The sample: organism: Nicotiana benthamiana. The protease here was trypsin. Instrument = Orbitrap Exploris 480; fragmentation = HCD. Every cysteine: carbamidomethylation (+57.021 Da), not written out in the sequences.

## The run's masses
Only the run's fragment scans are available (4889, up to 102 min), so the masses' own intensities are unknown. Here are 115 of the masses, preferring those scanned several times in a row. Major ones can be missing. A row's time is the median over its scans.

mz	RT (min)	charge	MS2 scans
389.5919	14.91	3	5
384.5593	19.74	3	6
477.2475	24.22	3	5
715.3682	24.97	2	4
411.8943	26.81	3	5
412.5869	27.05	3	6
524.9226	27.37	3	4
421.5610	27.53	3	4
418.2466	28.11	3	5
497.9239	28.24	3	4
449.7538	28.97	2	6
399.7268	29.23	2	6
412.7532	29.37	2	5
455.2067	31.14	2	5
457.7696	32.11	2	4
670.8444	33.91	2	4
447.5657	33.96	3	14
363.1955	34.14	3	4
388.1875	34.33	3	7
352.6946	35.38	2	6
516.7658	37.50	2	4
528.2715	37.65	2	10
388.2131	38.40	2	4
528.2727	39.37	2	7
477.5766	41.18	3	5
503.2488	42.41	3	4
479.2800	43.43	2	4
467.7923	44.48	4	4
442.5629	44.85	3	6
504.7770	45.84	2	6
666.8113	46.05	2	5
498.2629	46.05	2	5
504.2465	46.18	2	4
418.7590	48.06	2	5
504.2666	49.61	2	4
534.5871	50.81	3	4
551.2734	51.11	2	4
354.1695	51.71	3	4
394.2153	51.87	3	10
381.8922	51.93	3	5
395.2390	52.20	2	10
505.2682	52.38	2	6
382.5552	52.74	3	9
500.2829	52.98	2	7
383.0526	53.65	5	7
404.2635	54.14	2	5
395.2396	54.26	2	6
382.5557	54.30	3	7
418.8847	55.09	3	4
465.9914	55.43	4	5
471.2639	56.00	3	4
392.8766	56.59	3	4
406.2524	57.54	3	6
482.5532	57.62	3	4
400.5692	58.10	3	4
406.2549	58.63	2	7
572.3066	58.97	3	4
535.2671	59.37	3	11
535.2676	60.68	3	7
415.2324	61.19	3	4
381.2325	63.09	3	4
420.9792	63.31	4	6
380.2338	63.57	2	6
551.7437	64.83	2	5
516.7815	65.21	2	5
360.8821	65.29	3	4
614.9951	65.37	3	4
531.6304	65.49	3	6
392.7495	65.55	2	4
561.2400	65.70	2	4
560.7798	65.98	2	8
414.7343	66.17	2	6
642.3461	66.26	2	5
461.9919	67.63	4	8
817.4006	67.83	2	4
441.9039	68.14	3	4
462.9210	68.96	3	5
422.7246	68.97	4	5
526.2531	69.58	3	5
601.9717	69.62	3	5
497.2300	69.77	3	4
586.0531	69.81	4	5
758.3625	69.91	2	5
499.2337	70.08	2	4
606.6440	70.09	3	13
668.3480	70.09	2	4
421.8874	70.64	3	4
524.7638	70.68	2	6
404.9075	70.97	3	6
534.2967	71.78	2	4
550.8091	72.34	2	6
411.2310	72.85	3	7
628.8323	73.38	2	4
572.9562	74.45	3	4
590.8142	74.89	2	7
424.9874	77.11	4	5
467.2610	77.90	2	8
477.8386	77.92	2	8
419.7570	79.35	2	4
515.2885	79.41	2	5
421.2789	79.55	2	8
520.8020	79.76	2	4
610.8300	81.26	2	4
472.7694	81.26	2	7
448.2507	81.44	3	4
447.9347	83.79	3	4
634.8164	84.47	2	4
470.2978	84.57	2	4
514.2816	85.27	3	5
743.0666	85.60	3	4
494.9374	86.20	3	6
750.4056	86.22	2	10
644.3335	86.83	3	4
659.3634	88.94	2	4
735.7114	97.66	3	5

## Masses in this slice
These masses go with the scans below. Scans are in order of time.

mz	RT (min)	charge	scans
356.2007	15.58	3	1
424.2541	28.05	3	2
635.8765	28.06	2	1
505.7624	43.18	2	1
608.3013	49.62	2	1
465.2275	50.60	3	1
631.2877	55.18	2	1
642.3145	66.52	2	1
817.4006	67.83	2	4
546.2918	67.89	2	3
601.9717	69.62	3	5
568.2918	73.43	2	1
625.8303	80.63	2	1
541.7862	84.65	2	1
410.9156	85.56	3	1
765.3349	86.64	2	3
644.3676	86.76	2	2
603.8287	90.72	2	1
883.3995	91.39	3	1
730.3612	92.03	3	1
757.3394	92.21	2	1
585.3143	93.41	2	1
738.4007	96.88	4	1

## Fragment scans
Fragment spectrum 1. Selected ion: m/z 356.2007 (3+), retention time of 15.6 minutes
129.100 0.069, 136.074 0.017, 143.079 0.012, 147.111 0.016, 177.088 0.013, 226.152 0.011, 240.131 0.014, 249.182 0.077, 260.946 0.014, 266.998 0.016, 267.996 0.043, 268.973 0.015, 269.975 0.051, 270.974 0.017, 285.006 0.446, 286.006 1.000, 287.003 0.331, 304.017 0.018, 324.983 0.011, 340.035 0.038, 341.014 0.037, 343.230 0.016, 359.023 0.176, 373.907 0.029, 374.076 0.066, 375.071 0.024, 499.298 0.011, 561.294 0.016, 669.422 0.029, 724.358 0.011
Hits:
1. KLTYEERK (prob. 0.90)
Peak annotations: 136.074 [Y immonium]; 561.294 [y(4)]; 343.230 [b(3)]; 147.111 [y(1)]; 724.358 [y(5)]

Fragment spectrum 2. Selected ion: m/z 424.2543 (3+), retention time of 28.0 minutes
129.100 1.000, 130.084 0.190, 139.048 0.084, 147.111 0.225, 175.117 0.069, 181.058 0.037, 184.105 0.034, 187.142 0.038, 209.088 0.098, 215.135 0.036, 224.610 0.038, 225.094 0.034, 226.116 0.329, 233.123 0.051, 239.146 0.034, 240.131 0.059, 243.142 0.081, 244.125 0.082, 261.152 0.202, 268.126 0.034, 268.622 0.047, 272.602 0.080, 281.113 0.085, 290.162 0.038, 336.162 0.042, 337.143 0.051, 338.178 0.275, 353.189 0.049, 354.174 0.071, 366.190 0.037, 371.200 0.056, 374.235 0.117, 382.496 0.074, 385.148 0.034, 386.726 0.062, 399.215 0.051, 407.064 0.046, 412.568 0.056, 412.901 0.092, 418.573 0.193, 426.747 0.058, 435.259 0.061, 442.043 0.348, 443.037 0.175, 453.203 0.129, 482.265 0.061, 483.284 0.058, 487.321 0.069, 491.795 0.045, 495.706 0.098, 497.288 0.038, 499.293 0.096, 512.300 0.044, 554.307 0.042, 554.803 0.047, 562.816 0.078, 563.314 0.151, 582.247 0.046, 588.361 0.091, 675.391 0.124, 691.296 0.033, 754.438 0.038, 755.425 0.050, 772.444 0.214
Hits:
1. KQNKPSTLLNK (prob. 0.99)
Peak annotations: 129.100 [y(1)-H2O]; 147.111 [y(1)]; 772.444 [y(7)]; 261.152 [y(2)]; 418.573 [p-NH3 3+]; 130.084 [y(1)-NH3]; 563.314 [y(10)-NH3 2+]; 675.391 [y(6)]; 374.235 [y(3)]; 499.293 [b(4)]; 588.361 [y(5)]; 244.125 [y(2)-NH3]; 243.142 [y(2)-H2O]; 562.816 [b(10) 2+]; 354.174 [b(3)-NH3]; 487.321 [y(4)]; 386.726 [y(7) 2+]; 482.265 [b(4)-NH3]; 240.131 [b(2)-NH3]; 371.200 [b(3)]; 399.215 [int(PSTL)]; 755.425 [y(7)-NH3]; 353.189 [b(3)-H2O]; 512.300 [int(PSTLL)]; 554.307 [b(10)-NH3 2+]; 290.162 [b(5)-NH3 2+]; 754.438 [y(7)-H2O]; 497.288 [b(9)-NH3 2+]; 239.146 [b(2)-H2O]

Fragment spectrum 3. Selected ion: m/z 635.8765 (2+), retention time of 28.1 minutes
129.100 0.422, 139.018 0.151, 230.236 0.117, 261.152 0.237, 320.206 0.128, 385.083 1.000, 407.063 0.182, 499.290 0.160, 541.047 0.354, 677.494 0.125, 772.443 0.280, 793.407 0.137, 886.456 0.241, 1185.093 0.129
The same neutral mass as scan 2, at another charge and at about the same time. Shared peaks include that scan's b(4), y(2) and y(7).
Hits:
1. KQNKPSTLLNK (prob. 0.60)
Peak annotations: 772.443 [y(7)]; 261.152 [y(2)]; 499.290 [b(4)]

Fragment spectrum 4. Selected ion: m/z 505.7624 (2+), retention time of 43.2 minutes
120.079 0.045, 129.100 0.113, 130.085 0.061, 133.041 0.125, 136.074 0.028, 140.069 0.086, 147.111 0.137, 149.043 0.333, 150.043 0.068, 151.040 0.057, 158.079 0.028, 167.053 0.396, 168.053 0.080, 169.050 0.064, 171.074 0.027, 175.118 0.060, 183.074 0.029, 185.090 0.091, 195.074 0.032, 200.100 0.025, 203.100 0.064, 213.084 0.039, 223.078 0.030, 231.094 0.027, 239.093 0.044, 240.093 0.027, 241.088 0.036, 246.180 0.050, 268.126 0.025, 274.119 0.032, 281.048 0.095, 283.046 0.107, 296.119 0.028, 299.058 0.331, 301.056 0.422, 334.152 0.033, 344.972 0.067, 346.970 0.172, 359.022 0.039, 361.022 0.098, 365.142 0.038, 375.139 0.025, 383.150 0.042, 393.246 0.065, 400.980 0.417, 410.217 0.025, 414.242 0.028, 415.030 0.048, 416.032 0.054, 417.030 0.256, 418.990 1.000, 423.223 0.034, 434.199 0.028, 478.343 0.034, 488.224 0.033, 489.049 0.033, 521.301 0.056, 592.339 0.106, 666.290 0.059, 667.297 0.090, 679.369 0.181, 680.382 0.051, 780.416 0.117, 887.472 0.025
Hits:
1. ETTSAQFVK (prob. 0.90)
Peak annotations: 679.369 [y(6)]; 147.111 [y(1)]; 780.416 [y(7)]; 129.100 [y(1)-H2O]; 592.339 [y(5)]; 393.246 [y(3)]; 203.100 [a(2)]; 130.085 [y(1)-NH3]; 521.301 [y(4)]; 246.180 [y(2)]; 120.079 [F immonium]; 213.084 [b(2)-H2O]; 231.094 [b(2)]

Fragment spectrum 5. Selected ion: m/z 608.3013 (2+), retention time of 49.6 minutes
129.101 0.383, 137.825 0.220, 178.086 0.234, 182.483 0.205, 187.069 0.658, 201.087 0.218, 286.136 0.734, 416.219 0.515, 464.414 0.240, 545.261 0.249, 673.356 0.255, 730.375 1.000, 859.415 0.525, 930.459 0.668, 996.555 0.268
Hits:
1. DAVAEGGSIPGSR (prob. 0.99)
Peak annotations: 730.375 [y(8)]; 286.136 [b(3)]; 930.459 [y(10)]; 187.069 [b(2)]; 859.415 [y(9)]; 416.219 [y(4)]; 673.356 [y(7)]

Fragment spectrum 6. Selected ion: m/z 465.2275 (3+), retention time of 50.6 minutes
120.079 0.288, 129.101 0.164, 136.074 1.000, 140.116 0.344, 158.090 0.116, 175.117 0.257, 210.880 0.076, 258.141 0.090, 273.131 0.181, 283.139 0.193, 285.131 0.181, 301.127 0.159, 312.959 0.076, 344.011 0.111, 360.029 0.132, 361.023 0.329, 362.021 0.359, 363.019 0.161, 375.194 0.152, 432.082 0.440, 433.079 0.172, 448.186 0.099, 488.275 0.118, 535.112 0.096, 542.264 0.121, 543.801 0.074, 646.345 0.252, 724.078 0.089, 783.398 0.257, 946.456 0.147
Hits:
1. YFHYHGTIAER (prob. 0.99)
Peak annotations: 136.074 [Y immonium]; 120.079 [F immonium]; 175.117 [y(1)]; 783.398 [y(7)]; 646.345 [y(6)]; 283.139 [a(2)]; 273.131 [int(HY-CO)]; 285.131 [int(FH)]; 301.127 [int(HY)]; 375.194 [y(3)]; 946.456 [y(8)]; 542.264 [y(9) 2+]; 488.275 [y(4)]; 158.090 [y(1)-NH3]

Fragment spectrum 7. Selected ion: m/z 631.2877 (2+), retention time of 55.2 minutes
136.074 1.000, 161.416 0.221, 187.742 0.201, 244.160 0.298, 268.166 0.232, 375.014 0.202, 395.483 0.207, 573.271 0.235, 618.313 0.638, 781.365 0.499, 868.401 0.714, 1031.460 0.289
Hits:
1. ETYSYSDIQR (prob. 0.90)
Peak annotations: 136.074 [Y immonium]; 868.401 [y(7)]; 618.313 [y(5)]; 1031.460 [y(8)]

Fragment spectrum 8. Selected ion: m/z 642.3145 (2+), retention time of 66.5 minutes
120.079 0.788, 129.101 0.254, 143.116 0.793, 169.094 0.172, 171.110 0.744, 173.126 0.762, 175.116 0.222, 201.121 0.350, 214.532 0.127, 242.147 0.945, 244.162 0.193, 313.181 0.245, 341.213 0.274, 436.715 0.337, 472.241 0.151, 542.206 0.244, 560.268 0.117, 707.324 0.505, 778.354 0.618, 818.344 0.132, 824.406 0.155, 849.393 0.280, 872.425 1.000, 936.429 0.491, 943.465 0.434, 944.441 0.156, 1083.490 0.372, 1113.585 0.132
Hits:
1. SLFSAASTTQDR (prob. 0.99)
Peak annotations: 120.079 [F immonium]; 173.126 [a(2)]; 778.354 [y(7)]; 707.324 [y(6)]; 936.429 [y(9)]; 1083.490 [y(10)]; 201.121 [b(2)]; 849.393 [y(8)]; 175.116 [y(1)]

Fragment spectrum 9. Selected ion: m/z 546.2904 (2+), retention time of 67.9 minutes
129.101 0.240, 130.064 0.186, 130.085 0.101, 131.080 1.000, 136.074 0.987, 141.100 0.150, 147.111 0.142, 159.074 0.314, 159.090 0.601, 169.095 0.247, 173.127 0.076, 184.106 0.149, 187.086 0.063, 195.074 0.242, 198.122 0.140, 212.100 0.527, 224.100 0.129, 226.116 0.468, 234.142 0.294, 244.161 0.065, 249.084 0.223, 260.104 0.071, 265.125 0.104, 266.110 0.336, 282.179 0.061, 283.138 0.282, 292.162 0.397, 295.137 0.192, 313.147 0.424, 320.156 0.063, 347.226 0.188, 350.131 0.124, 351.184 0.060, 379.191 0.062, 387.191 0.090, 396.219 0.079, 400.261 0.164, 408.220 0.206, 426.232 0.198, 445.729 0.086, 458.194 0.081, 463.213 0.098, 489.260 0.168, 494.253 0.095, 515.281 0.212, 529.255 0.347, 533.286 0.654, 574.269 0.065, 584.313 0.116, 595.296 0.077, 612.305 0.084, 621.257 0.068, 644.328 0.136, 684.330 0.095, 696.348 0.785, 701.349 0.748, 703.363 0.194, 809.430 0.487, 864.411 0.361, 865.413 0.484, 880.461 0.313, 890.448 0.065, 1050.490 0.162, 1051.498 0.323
Hits:
1. NPALYGELSK (prob. 0.99)
Peak annotations: 136.074 [Y immonium]; 696.348 [y(6)]; 533.286 [y(5)]; 212.100 [b(2)]; 809.430 [y(7)]; 266.110 [b(3)-NH3]; 880.461 [y(8)]; 234.142 [y(2)]; 283.138 [b(3)]; 195.074 [b(2)-NH3]; 129.101 [y(1)-H2O]; 515.281 [y(5)-H2O]; 347.226 [y(3)]; 489.260 [y(9) 2+]; 184.106 [a(2)]; 147.111 [y(1)]; 350.131 [int(YGE)]; 265.125 [b(3)-H2O]; 130.085 [y(1)-NH3]; 463.213 [int(LYGE)]; 396.219 [b(4)]; 379.191 [b(4)-NH3]; 282.179 [int(PAL)]
Further peaks fit a co-eluting peptide: SAPQSIWYGEDRPK, 3+, precursor 545.27. Ions: 159.074 [b(2)]; 244.161 [y(2)]; 400.261 [y(3)]; 644.328 [y(5)]; 701.349 [y(6)]; 864.411 [y(7)]; 1050.490 [y(8)]

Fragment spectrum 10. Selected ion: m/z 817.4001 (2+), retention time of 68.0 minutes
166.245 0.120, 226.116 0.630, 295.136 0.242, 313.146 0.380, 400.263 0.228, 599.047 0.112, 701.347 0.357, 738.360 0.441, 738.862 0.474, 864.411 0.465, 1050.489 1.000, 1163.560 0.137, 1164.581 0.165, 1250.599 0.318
Hits:
1. SAPQSIWYGEDRPK (prob. 0.90)
Peak annotations: 1050.489 [y(8)]; 226.116 [int(PQ)]; 738.862 [y(12) 2+ isotope]; 864.411 [y(7)]; 738.360 [y(12) 2+]; 313.146 [int(PQS)]; 701.347 [y(6)]; 1250.599 [y(10)]; 295.136 [int(PQS-H2O)]; 400.263 [y(3)]

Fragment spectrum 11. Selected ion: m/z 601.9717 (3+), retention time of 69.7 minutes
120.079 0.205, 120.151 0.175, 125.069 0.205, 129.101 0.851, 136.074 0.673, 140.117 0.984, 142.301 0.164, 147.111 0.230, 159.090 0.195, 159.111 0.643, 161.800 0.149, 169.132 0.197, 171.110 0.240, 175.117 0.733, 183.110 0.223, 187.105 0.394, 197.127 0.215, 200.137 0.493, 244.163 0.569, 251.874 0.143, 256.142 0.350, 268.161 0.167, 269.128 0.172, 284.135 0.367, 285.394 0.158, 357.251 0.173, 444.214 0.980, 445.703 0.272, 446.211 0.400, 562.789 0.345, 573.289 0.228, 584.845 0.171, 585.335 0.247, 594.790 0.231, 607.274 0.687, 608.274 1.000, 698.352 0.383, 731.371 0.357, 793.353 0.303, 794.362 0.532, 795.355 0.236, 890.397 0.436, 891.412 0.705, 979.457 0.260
Hits: unknown

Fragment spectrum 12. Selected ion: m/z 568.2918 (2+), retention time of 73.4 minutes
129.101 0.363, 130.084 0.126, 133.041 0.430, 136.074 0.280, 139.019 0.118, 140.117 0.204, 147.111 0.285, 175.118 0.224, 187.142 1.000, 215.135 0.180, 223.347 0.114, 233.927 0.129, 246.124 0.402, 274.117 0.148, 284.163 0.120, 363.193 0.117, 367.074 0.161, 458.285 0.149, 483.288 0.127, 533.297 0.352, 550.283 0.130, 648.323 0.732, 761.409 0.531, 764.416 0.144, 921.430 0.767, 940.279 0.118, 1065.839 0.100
Hits:
1. TLCIDAVTSR (prob. 0.99)
Peak annotations: 187.142 [a(2)]; 921.430 [y(8)]; 648.323 [y(6)]; 761.409 [y(7)]; 133.041 [C(cam) immonium]; 246.124 [int(LC-CO)]; 533.297 [y(5)]; 175.118 [y(1)]; 215.135 [b(2)]; 274.117 [int(LC)]; 363.193 [y(3)]

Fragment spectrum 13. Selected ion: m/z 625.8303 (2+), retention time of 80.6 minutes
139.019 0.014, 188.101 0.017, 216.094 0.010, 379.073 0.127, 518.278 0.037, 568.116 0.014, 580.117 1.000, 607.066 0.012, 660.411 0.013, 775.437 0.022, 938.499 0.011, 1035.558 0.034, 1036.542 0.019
Hits:
1. NTPYDFLKPR (prob. 0.90)
Peak annotations: 518.278 [y(8) 2+]; 1035.558 [y(8)]; 775.437 [y(6)]; 188.101 [a(2)]; 660.411 [y(5)]; 938.499 [y(7)]; 216.094 [b(2)]

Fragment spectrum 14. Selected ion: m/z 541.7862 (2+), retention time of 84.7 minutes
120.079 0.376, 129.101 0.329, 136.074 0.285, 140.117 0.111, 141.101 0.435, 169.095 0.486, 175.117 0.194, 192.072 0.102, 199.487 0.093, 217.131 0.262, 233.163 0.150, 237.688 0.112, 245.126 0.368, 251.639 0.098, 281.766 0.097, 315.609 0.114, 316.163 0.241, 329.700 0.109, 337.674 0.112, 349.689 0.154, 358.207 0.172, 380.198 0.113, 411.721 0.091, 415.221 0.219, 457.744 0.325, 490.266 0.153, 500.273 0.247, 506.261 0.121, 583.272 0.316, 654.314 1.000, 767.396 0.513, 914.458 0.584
Hits:
1. APFIASFSSR (prob. 0.99)
Peak annotations: 654.314 [y(6)]; 914.458 [y(8)]; 767.396 [y(7)]; 169.095 [b(2)]; 141.101 [a(2)]; 120.079 [F immonium]; 245.126 [int(PF)]; 583.272 [y(5)]; 217.131 [int(PF-CO)]; 316.163 [b(3)]; 175.117 [y(1)]; 358.207 [int(PFI)]; 506.261 [y(9) 2+]

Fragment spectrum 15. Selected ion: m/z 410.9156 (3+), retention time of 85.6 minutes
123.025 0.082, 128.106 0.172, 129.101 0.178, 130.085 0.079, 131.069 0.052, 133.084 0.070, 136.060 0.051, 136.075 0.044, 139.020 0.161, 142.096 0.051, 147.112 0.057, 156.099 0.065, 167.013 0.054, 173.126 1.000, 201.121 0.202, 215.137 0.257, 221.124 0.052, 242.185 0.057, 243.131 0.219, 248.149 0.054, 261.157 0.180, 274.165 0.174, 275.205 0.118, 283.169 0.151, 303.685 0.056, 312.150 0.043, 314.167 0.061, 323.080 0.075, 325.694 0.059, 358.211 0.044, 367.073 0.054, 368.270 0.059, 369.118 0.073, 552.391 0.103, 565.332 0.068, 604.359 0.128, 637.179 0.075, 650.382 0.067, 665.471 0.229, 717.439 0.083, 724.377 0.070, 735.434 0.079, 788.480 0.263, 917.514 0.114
Hits:
1. TVLEALDTLKK (prob. 0.99)
Peak annotations: 173.126 [a(2)]; 788.480 [y(7)]; 201.121 [b(2)]; 129.101 [y(1)-H2O]; 604.359 [y(5)]; 275.205 [y(2)]; 917.514 [y(8)]; 717.439 [y(6)]; 130.085 [y(1)-NH3]; 724.377 [b(7)-H2O]; 565.332 [y(10) 2+]; 314.167 [int(LEA)]; 147.112 [y(1)]

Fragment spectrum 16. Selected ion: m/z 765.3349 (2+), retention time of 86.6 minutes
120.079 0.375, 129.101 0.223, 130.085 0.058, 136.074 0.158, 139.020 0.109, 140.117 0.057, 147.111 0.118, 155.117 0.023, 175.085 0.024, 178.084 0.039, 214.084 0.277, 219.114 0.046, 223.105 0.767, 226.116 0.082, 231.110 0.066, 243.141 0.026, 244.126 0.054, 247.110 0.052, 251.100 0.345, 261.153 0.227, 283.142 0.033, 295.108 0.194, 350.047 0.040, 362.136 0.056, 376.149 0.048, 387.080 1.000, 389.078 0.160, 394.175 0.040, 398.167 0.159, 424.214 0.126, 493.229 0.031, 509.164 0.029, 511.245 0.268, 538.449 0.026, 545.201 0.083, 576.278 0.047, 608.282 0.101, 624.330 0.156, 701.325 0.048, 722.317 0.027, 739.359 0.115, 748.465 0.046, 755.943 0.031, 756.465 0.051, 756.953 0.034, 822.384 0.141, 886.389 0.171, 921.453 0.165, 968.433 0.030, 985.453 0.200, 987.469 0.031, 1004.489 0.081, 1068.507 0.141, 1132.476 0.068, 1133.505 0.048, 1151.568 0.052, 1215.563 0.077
Hits:
1. SYFM(+15.99)VM(+15.99)DLSYNK (prob. 0.99)
Peak annotations: 223.105 [a(2)]; 120.079 [F immonium]; 251.100 [b(2)]; 511.245 [y(4)]; 261.153 [y(2)]; 129.101 [y(1)-H2O]; 985.453 [y(8)]; 295.108 [int(FM(+15.99))]; 886.389 [y(7)]; 921.453 [y(8)-CH4SO]; 398.167 [b(3)]; 136.074 [Y immonium]; 624.330 [y(5)]; 424.214 [y(3)]; 147.111 [y(1)]; 739.359 [y(6)]; 545.201 [b(4)]; 1215.563 [y(10)-CH4SO]; 1132.476 [y(9)]; 130.085 [y(1)-NH3]; 362.136 [int(VM(+15.99)D)]; 244.126 [y(2)-NH3]; 247.110 [int(M(+15.99)V)]; 376.149 [int(M(+15.99)DL)]; 219.114 [int(M(+15.99)V-CO)]; 394.175 [int(FM(+15.99)V)]; 493.229 [y(8) 2+]; 968.433 [y(8)-NH3]; 509.164 [int(M(+15.99)VM(+15.99)D)]; 243.141 [y(2)-H2O]

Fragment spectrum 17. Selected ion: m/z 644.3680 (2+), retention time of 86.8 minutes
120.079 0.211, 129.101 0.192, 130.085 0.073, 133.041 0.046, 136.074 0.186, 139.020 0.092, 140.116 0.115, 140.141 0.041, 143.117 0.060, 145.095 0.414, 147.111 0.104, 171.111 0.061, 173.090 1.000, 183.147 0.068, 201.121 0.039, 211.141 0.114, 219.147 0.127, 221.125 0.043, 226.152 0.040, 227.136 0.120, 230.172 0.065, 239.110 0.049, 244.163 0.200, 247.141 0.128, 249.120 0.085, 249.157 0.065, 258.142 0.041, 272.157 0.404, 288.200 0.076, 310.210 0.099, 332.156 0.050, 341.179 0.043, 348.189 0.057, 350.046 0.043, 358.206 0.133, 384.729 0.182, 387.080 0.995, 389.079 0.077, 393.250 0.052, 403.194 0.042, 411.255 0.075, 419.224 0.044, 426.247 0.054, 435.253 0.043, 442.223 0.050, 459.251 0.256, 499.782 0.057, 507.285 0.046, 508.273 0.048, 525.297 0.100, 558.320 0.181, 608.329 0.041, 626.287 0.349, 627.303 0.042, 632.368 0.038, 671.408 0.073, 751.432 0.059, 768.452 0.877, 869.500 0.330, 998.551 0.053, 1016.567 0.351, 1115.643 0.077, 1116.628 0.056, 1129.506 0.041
Hits:
1. TAVFTPLVTNPK (prob. 0.99)
Peak annotations: 173.090 [b(2)]; 768.452 [y(7)]; 145.095 [a(2)]; 272.157 [b(3)]; 1016.567 [y(9)]; 869.500 [y(8)]; 459.251 [y(4)]; 120.079 [F immonium]; 244.163 [y(2)]; 129.101 [y(1)-H2O]; 384.729 [y(7) 2+]; 558.320 [y(5)]; 358.206 [y(3)]; 247.141 [int(VF)]; 219.147 [int(VF-CO)]; 227.136 [y(2)-NH3]; 211.141 [int(PL)]; 147.111 [y(1)]; 525.297 [int(PLVTN)]; 310.210 [int(PLV)]; 249.120 [int(FT)]; 1115.643 [y(10)]; 411.255 [int(TPLV)]; 130.085 [y(1)-NH3]; 183.147 [int(PL-CO)]; 171.111 [int(AV)]; 143.117 [int(AV-CO)]; 751.432 [y(7)-NH3]; 499.782 [y(9)-H2O 2+]; 348.189 [int(VFT)]; 426.247 [y(8)-H2O 2+]; 998.551 [y(9)-H2O]; 442.223 [y(4)-NH3]; 419.224 [b(4)]; 221.125 [int(FT-CO)]; 341.179 [y(3)-NH3]; 435.253 [y(8) 2+]; 226.152 [y(2)-H2O]; 201.121 [int(VT)]

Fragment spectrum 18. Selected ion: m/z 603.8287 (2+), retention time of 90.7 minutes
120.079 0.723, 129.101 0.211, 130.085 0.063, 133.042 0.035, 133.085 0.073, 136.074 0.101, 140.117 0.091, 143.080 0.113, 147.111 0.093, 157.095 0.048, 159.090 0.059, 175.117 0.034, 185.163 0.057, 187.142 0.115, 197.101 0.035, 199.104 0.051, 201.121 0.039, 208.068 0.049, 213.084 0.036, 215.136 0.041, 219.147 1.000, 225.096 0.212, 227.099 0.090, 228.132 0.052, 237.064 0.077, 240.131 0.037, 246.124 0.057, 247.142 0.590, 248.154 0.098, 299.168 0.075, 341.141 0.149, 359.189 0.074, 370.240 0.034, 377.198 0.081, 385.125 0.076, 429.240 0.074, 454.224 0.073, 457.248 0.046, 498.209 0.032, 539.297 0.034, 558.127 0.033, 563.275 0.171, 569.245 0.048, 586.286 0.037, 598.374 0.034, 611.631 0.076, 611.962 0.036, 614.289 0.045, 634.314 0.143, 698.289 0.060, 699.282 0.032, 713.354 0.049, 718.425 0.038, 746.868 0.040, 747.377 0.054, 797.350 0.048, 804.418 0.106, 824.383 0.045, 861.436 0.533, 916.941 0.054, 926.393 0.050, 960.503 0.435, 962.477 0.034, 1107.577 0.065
Hits:
1. VFVGGLAWETK (prob. 0.99)
Peak annotations: 219.147 [a(2)]; 120.079 [F immonium]; 247.142 [b(2)]; 861.436 [y(8)]; 960.503 [y(9)]; 129.101 [y(1)-H2O]; 563.275 [y(4)]; 634.314 [y(5)]; 804.418 [y(7)]; 147.111 [y(1)]; 377.198 [y(3)]; 299.168 [int(GGLA)]; 359.189 [y(3)-H2O]; 1107.577 [y(10)]; 130.085 [y(1)-NH3]; 159.090 [W immonium]; 228.132 [int(GGL)]; 157.095 [int(VG)]

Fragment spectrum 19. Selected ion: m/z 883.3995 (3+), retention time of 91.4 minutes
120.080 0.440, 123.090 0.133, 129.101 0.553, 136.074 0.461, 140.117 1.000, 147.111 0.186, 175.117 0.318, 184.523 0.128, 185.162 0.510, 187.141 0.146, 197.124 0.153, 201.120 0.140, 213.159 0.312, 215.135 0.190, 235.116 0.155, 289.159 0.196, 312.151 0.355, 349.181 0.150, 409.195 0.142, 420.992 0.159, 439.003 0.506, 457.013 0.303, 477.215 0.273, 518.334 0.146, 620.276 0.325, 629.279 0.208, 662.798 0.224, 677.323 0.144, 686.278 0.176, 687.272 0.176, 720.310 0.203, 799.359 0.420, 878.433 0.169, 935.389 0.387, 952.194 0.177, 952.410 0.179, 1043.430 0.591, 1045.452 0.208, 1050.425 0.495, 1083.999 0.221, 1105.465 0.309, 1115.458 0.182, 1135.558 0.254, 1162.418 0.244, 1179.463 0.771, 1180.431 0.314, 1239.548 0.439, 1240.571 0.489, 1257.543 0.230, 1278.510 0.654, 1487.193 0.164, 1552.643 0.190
Hits:
1. HYGVDNIEDLTLVEDTNNEGMNR (prob. 0.99)
Peak annotations: 1179.463 [y(10)]; 1278.510 [y(11)]; 1043.430 [b(9)]; 1050.425 [y(9)]; 1240.571 [b(11)-NH3]; 136.074 [Y immonium]; 1239.548 [b(11)-H2O]; 799.359 [b(7)]; 935.389 [y(8)]; 620.276 [b(11)-H2O 2+]; 175.117 [y(1)]; 477.215 [y(4)]; 1162.418 [y(10)-NH3]; 1257.543 [b(11)]; 629.279 [b(11) 2+]; 720.310 [y(6)]; 289.159 [y(2)]; 686.278 [b(6)]; 677.323 [b(12)-NH3 2+]

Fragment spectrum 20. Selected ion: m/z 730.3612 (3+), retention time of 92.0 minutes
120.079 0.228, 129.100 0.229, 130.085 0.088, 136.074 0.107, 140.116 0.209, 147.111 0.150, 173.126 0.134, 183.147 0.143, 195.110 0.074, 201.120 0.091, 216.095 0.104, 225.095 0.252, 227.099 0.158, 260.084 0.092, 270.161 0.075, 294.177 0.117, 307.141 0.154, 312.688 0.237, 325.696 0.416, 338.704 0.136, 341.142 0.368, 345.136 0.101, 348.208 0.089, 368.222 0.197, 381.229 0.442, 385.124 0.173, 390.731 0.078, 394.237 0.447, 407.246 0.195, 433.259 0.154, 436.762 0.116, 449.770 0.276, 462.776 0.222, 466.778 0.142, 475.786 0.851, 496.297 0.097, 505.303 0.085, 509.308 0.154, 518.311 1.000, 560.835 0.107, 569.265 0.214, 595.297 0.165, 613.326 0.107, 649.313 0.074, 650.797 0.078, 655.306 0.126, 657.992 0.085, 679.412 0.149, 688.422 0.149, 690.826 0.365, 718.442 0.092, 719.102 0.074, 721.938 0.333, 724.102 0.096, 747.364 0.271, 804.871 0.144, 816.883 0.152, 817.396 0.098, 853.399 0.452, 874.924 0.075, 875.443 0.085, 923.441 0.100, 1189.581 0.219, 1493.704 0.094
Hits:
1. ISQEVSGDALGDEFKGYVFK (prob. 0.90)
Peak annotations: 129.100 [y(1)-H2O]; 120.079 [F immonium]; 1189.581 [y(10)]; 595.297 [y(10) 2+]; 816.883 [y(15) 2+]; 147.111 [y(1)]; 173.126 [a(2)]; 294.177 [y(2)]; 136.074 [Y immonium]; 613.326 [y(5)]; 817.396 [b(16) 2+]; 201.120 [b(2)]; 130.085 [y(1)-NH3]

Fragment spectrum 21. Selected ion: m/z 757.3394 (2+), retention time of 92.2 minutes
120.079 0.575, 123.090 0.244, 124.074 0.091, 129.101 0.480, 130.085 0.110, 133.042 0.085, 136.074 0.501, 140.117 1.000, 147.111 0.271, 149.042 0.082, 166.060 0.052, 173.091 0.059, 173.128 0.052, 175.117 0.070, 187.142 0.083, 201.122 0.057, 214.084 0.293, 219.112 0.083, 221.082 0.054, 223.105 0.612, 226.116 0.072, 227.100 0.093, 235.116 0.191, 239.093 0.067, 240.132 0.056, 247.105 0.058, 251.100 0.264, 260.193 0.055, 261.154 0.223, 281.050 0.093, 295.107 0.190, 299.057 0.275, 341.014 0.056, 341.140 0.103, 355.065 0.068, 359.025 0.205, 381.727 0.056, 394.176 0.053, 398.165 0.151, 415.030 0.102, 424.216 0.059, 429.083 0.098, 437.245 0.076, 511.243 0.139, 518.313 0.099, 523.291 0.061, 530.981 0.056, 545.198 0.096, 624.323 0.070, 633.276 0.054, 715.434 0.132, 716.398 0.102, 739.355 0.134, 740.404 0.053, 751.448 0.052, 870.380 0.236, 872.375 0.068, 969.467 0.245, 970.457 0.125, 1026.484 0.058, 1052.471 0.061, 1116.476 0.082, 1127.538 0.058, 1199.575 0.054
Compared with scan 16, this peptide measures about 15.99 Da lighter. Shared peaks include that scan's b(3), b(4), y(1), y(2), y(3), y(4), y(5) and y(6). Shifted by that mass: that scan's y(7) to 870.380, y(8) to 969.467, y(9) to 1116.476.
Hits:
1. SYFM(+15.99)VMDLSYNK (prob. 0.99)
Peak annotations: 223.105 [a(2)]; 120.079 [F immonium]; 136.074 [Y immonium]; 129.101 [y(1)-H2O]; 147.111 [y(1)]; 251.100 [b(2)]; 969.467 [y(8)]; 870.380 [y(7)]; 261.154 [y(2)]; 398.165 [b(3)]; 511.243 [y(4)]; 739.355 [y(6)]; 130.085 [y(1)-NH3]; 545.198 [b(4)]; 1116.476 [y(9)]; 624.323 [y(5)]; 424.216 [y(3)]; 394.176 [int(FM(+15.99)V)]

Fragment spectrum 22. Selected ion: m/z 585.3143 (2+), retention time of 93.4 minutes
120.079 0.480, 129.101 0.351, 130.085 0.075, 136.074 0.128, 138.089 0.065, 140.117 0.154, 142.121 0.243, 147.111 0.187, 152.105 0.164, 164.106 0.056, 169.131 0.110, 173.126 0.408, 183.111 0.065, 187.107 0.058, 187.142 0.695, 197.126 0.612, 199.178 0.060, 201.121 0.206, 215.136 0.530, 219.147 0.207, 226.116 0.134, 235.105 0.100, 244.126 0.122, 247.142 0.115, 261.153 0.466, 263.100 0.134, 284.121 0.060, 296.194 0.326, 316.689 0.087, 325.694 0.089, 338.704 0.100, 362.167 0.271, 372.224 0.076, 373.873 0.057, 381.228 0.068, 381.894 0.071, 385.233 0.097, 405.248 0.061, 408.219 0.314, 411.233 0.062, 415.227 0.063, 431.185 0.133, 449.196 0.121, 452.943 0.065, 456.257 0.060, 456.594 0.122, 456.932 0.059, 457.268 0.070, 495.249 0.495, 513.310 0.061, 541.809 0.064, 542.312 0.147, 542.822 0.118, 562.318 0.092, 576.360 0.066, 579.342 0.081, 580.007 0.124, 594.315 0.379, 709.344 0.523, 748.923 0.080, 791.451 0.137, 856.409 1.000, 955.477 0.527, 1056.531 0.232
Hits:
1. LTVFDVSFNK (prob. 0.99)
Peak annotations: 856.409 [y(7)]; 187.142 [a(2)]; 197.126 [b(2)-H2O]; 215.136 [b(2)]; 955.477 [y(8)]; 709.344 [y(6)]; 495.249 [y(4)]; 120.079 [F immonium]; 261.153 [y(2)]; 173.126 [int(TV-CO)]; 594.315 [y(5)]; 129.101 [y(1)-H2O]; 296.194 [b(3)-H2O]; 408.219 [y(3)]; 362.167 [int(VFD)]; 1056.531 [y(9)]; 219.147 [int(VF-CO)]; 201.121 [int(TV)]; 147.111 [y(1)]; 263.100 [int(FD)]; 244.126 [y(2)-NH3]; 449.196 [int(FDVS)]; 247.142 [int(VF)]; 235.105 [int(SF)]; 130.085 [y(1)-NH3]; 183.111 [int(TV-H2O)]; 187.107 [int(VS)]

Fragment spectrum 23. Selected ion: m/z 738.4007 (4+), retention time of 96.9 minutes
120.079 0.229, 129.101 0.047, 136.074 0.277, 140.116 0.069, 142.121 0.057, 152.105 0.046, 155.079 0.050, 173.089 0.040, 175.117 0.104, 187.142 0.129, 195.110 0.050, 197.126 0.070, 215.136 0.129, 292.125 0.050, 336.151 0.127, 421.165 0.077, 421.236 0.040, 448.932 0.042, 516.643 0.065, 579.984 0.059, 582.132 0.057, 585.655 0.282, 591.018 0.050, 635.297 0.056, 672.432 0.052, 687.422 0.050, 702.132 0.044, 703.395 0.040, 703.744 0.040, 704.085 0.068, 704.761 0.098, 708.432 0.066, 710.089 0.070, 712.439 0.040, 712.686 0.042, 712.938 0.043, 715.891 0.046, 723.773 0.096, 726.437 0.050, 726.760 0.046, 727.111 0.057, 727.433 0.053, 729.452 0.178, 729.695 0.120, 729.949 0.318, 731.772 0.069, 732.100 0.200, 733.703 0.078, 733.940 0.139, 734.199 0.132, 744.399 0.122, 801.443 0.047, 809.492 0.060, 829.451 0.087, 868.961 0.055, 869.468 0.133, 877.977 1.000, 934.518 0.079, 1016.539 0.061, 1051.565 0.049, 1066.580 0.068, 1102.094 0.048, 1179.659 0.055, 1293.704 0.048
Hits:
1. LTSGFEITAYIPGIGHNLQEHSVVLVR (prob. 0.99)
Peak annotations: 877.977 [y(16) 2+]; 585.655 [y(16) 3+]; 136.074 [Y immonium]; 120.079 [F immonium]; 869.468 [y(16)-NH3 2+]; 215.136 [b(2)]; 187.142 [a(2)]; 336.151 [int(TAY)]; 744.399 [y(13) 2+]; 175.117 [y(1)]; 829.451 [y(15) 2+]; 934.518 [y(17) 2+]; 421.165 [int(SGFE)]; 197.126 [b(2)-H2O]; 1066.580 [y(9)]; 809.492 [y(7)]; 635.297 [b(6)]; 1179.659 [y(10)]; 672.432 [y(6)]; 292.125 [int(SGF)]; 155.079 [int(PG)]; 1051.565 [y(19) 2+]; 1102.094 [y(20) 2+]; 1293.704 [y(11)]; 715.891 [y(12) 2+]; 173.089 [int(TA)]

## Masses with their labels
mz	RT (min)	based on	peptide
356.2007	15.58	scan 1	KLTYEERK
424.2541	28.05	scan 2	KQNKPSTLLNK
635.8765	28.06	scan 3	KQNKPSTLLNK (uncertain)
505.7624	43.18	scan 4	ETTSAQFVK
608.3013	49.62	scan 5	DAVAEGGSIPGSR
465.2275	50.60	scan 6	YFHYHGTIAER
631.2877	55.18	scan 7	ETYSYSDIQR
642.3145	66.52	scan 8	SLFSAASTTQDR
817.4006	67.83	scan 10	SAPQSIWYGEDRPK
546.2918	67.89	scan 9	NPALYGELSK
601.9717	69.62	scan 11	no label
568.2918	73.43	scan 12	TLCIDAVTSR
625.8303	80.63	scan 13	NTPYDFLKPR
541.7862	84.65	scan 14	APFIASFSSR
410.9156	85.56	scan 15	TVLEALDTLKK
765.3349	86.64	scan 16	SYFM(+15.99)VM(+15.99)DLSYNK
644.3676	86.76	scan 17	TAVFTPLVTNPK
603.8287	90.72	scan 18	VFVGGLAWETK
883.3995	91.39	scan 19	HYGVDNIEDLTLVEDTNNEGMNR
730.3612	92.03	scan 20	ISQEVSGDALGDEFKGYVFK
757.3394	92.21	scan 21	SYFM(+15.99)VMDLSYNK
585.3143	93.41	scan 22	LTVFDVSFNK
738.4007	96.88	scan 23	LTSGFEITAYIPGIGHNLQEHSVVLVR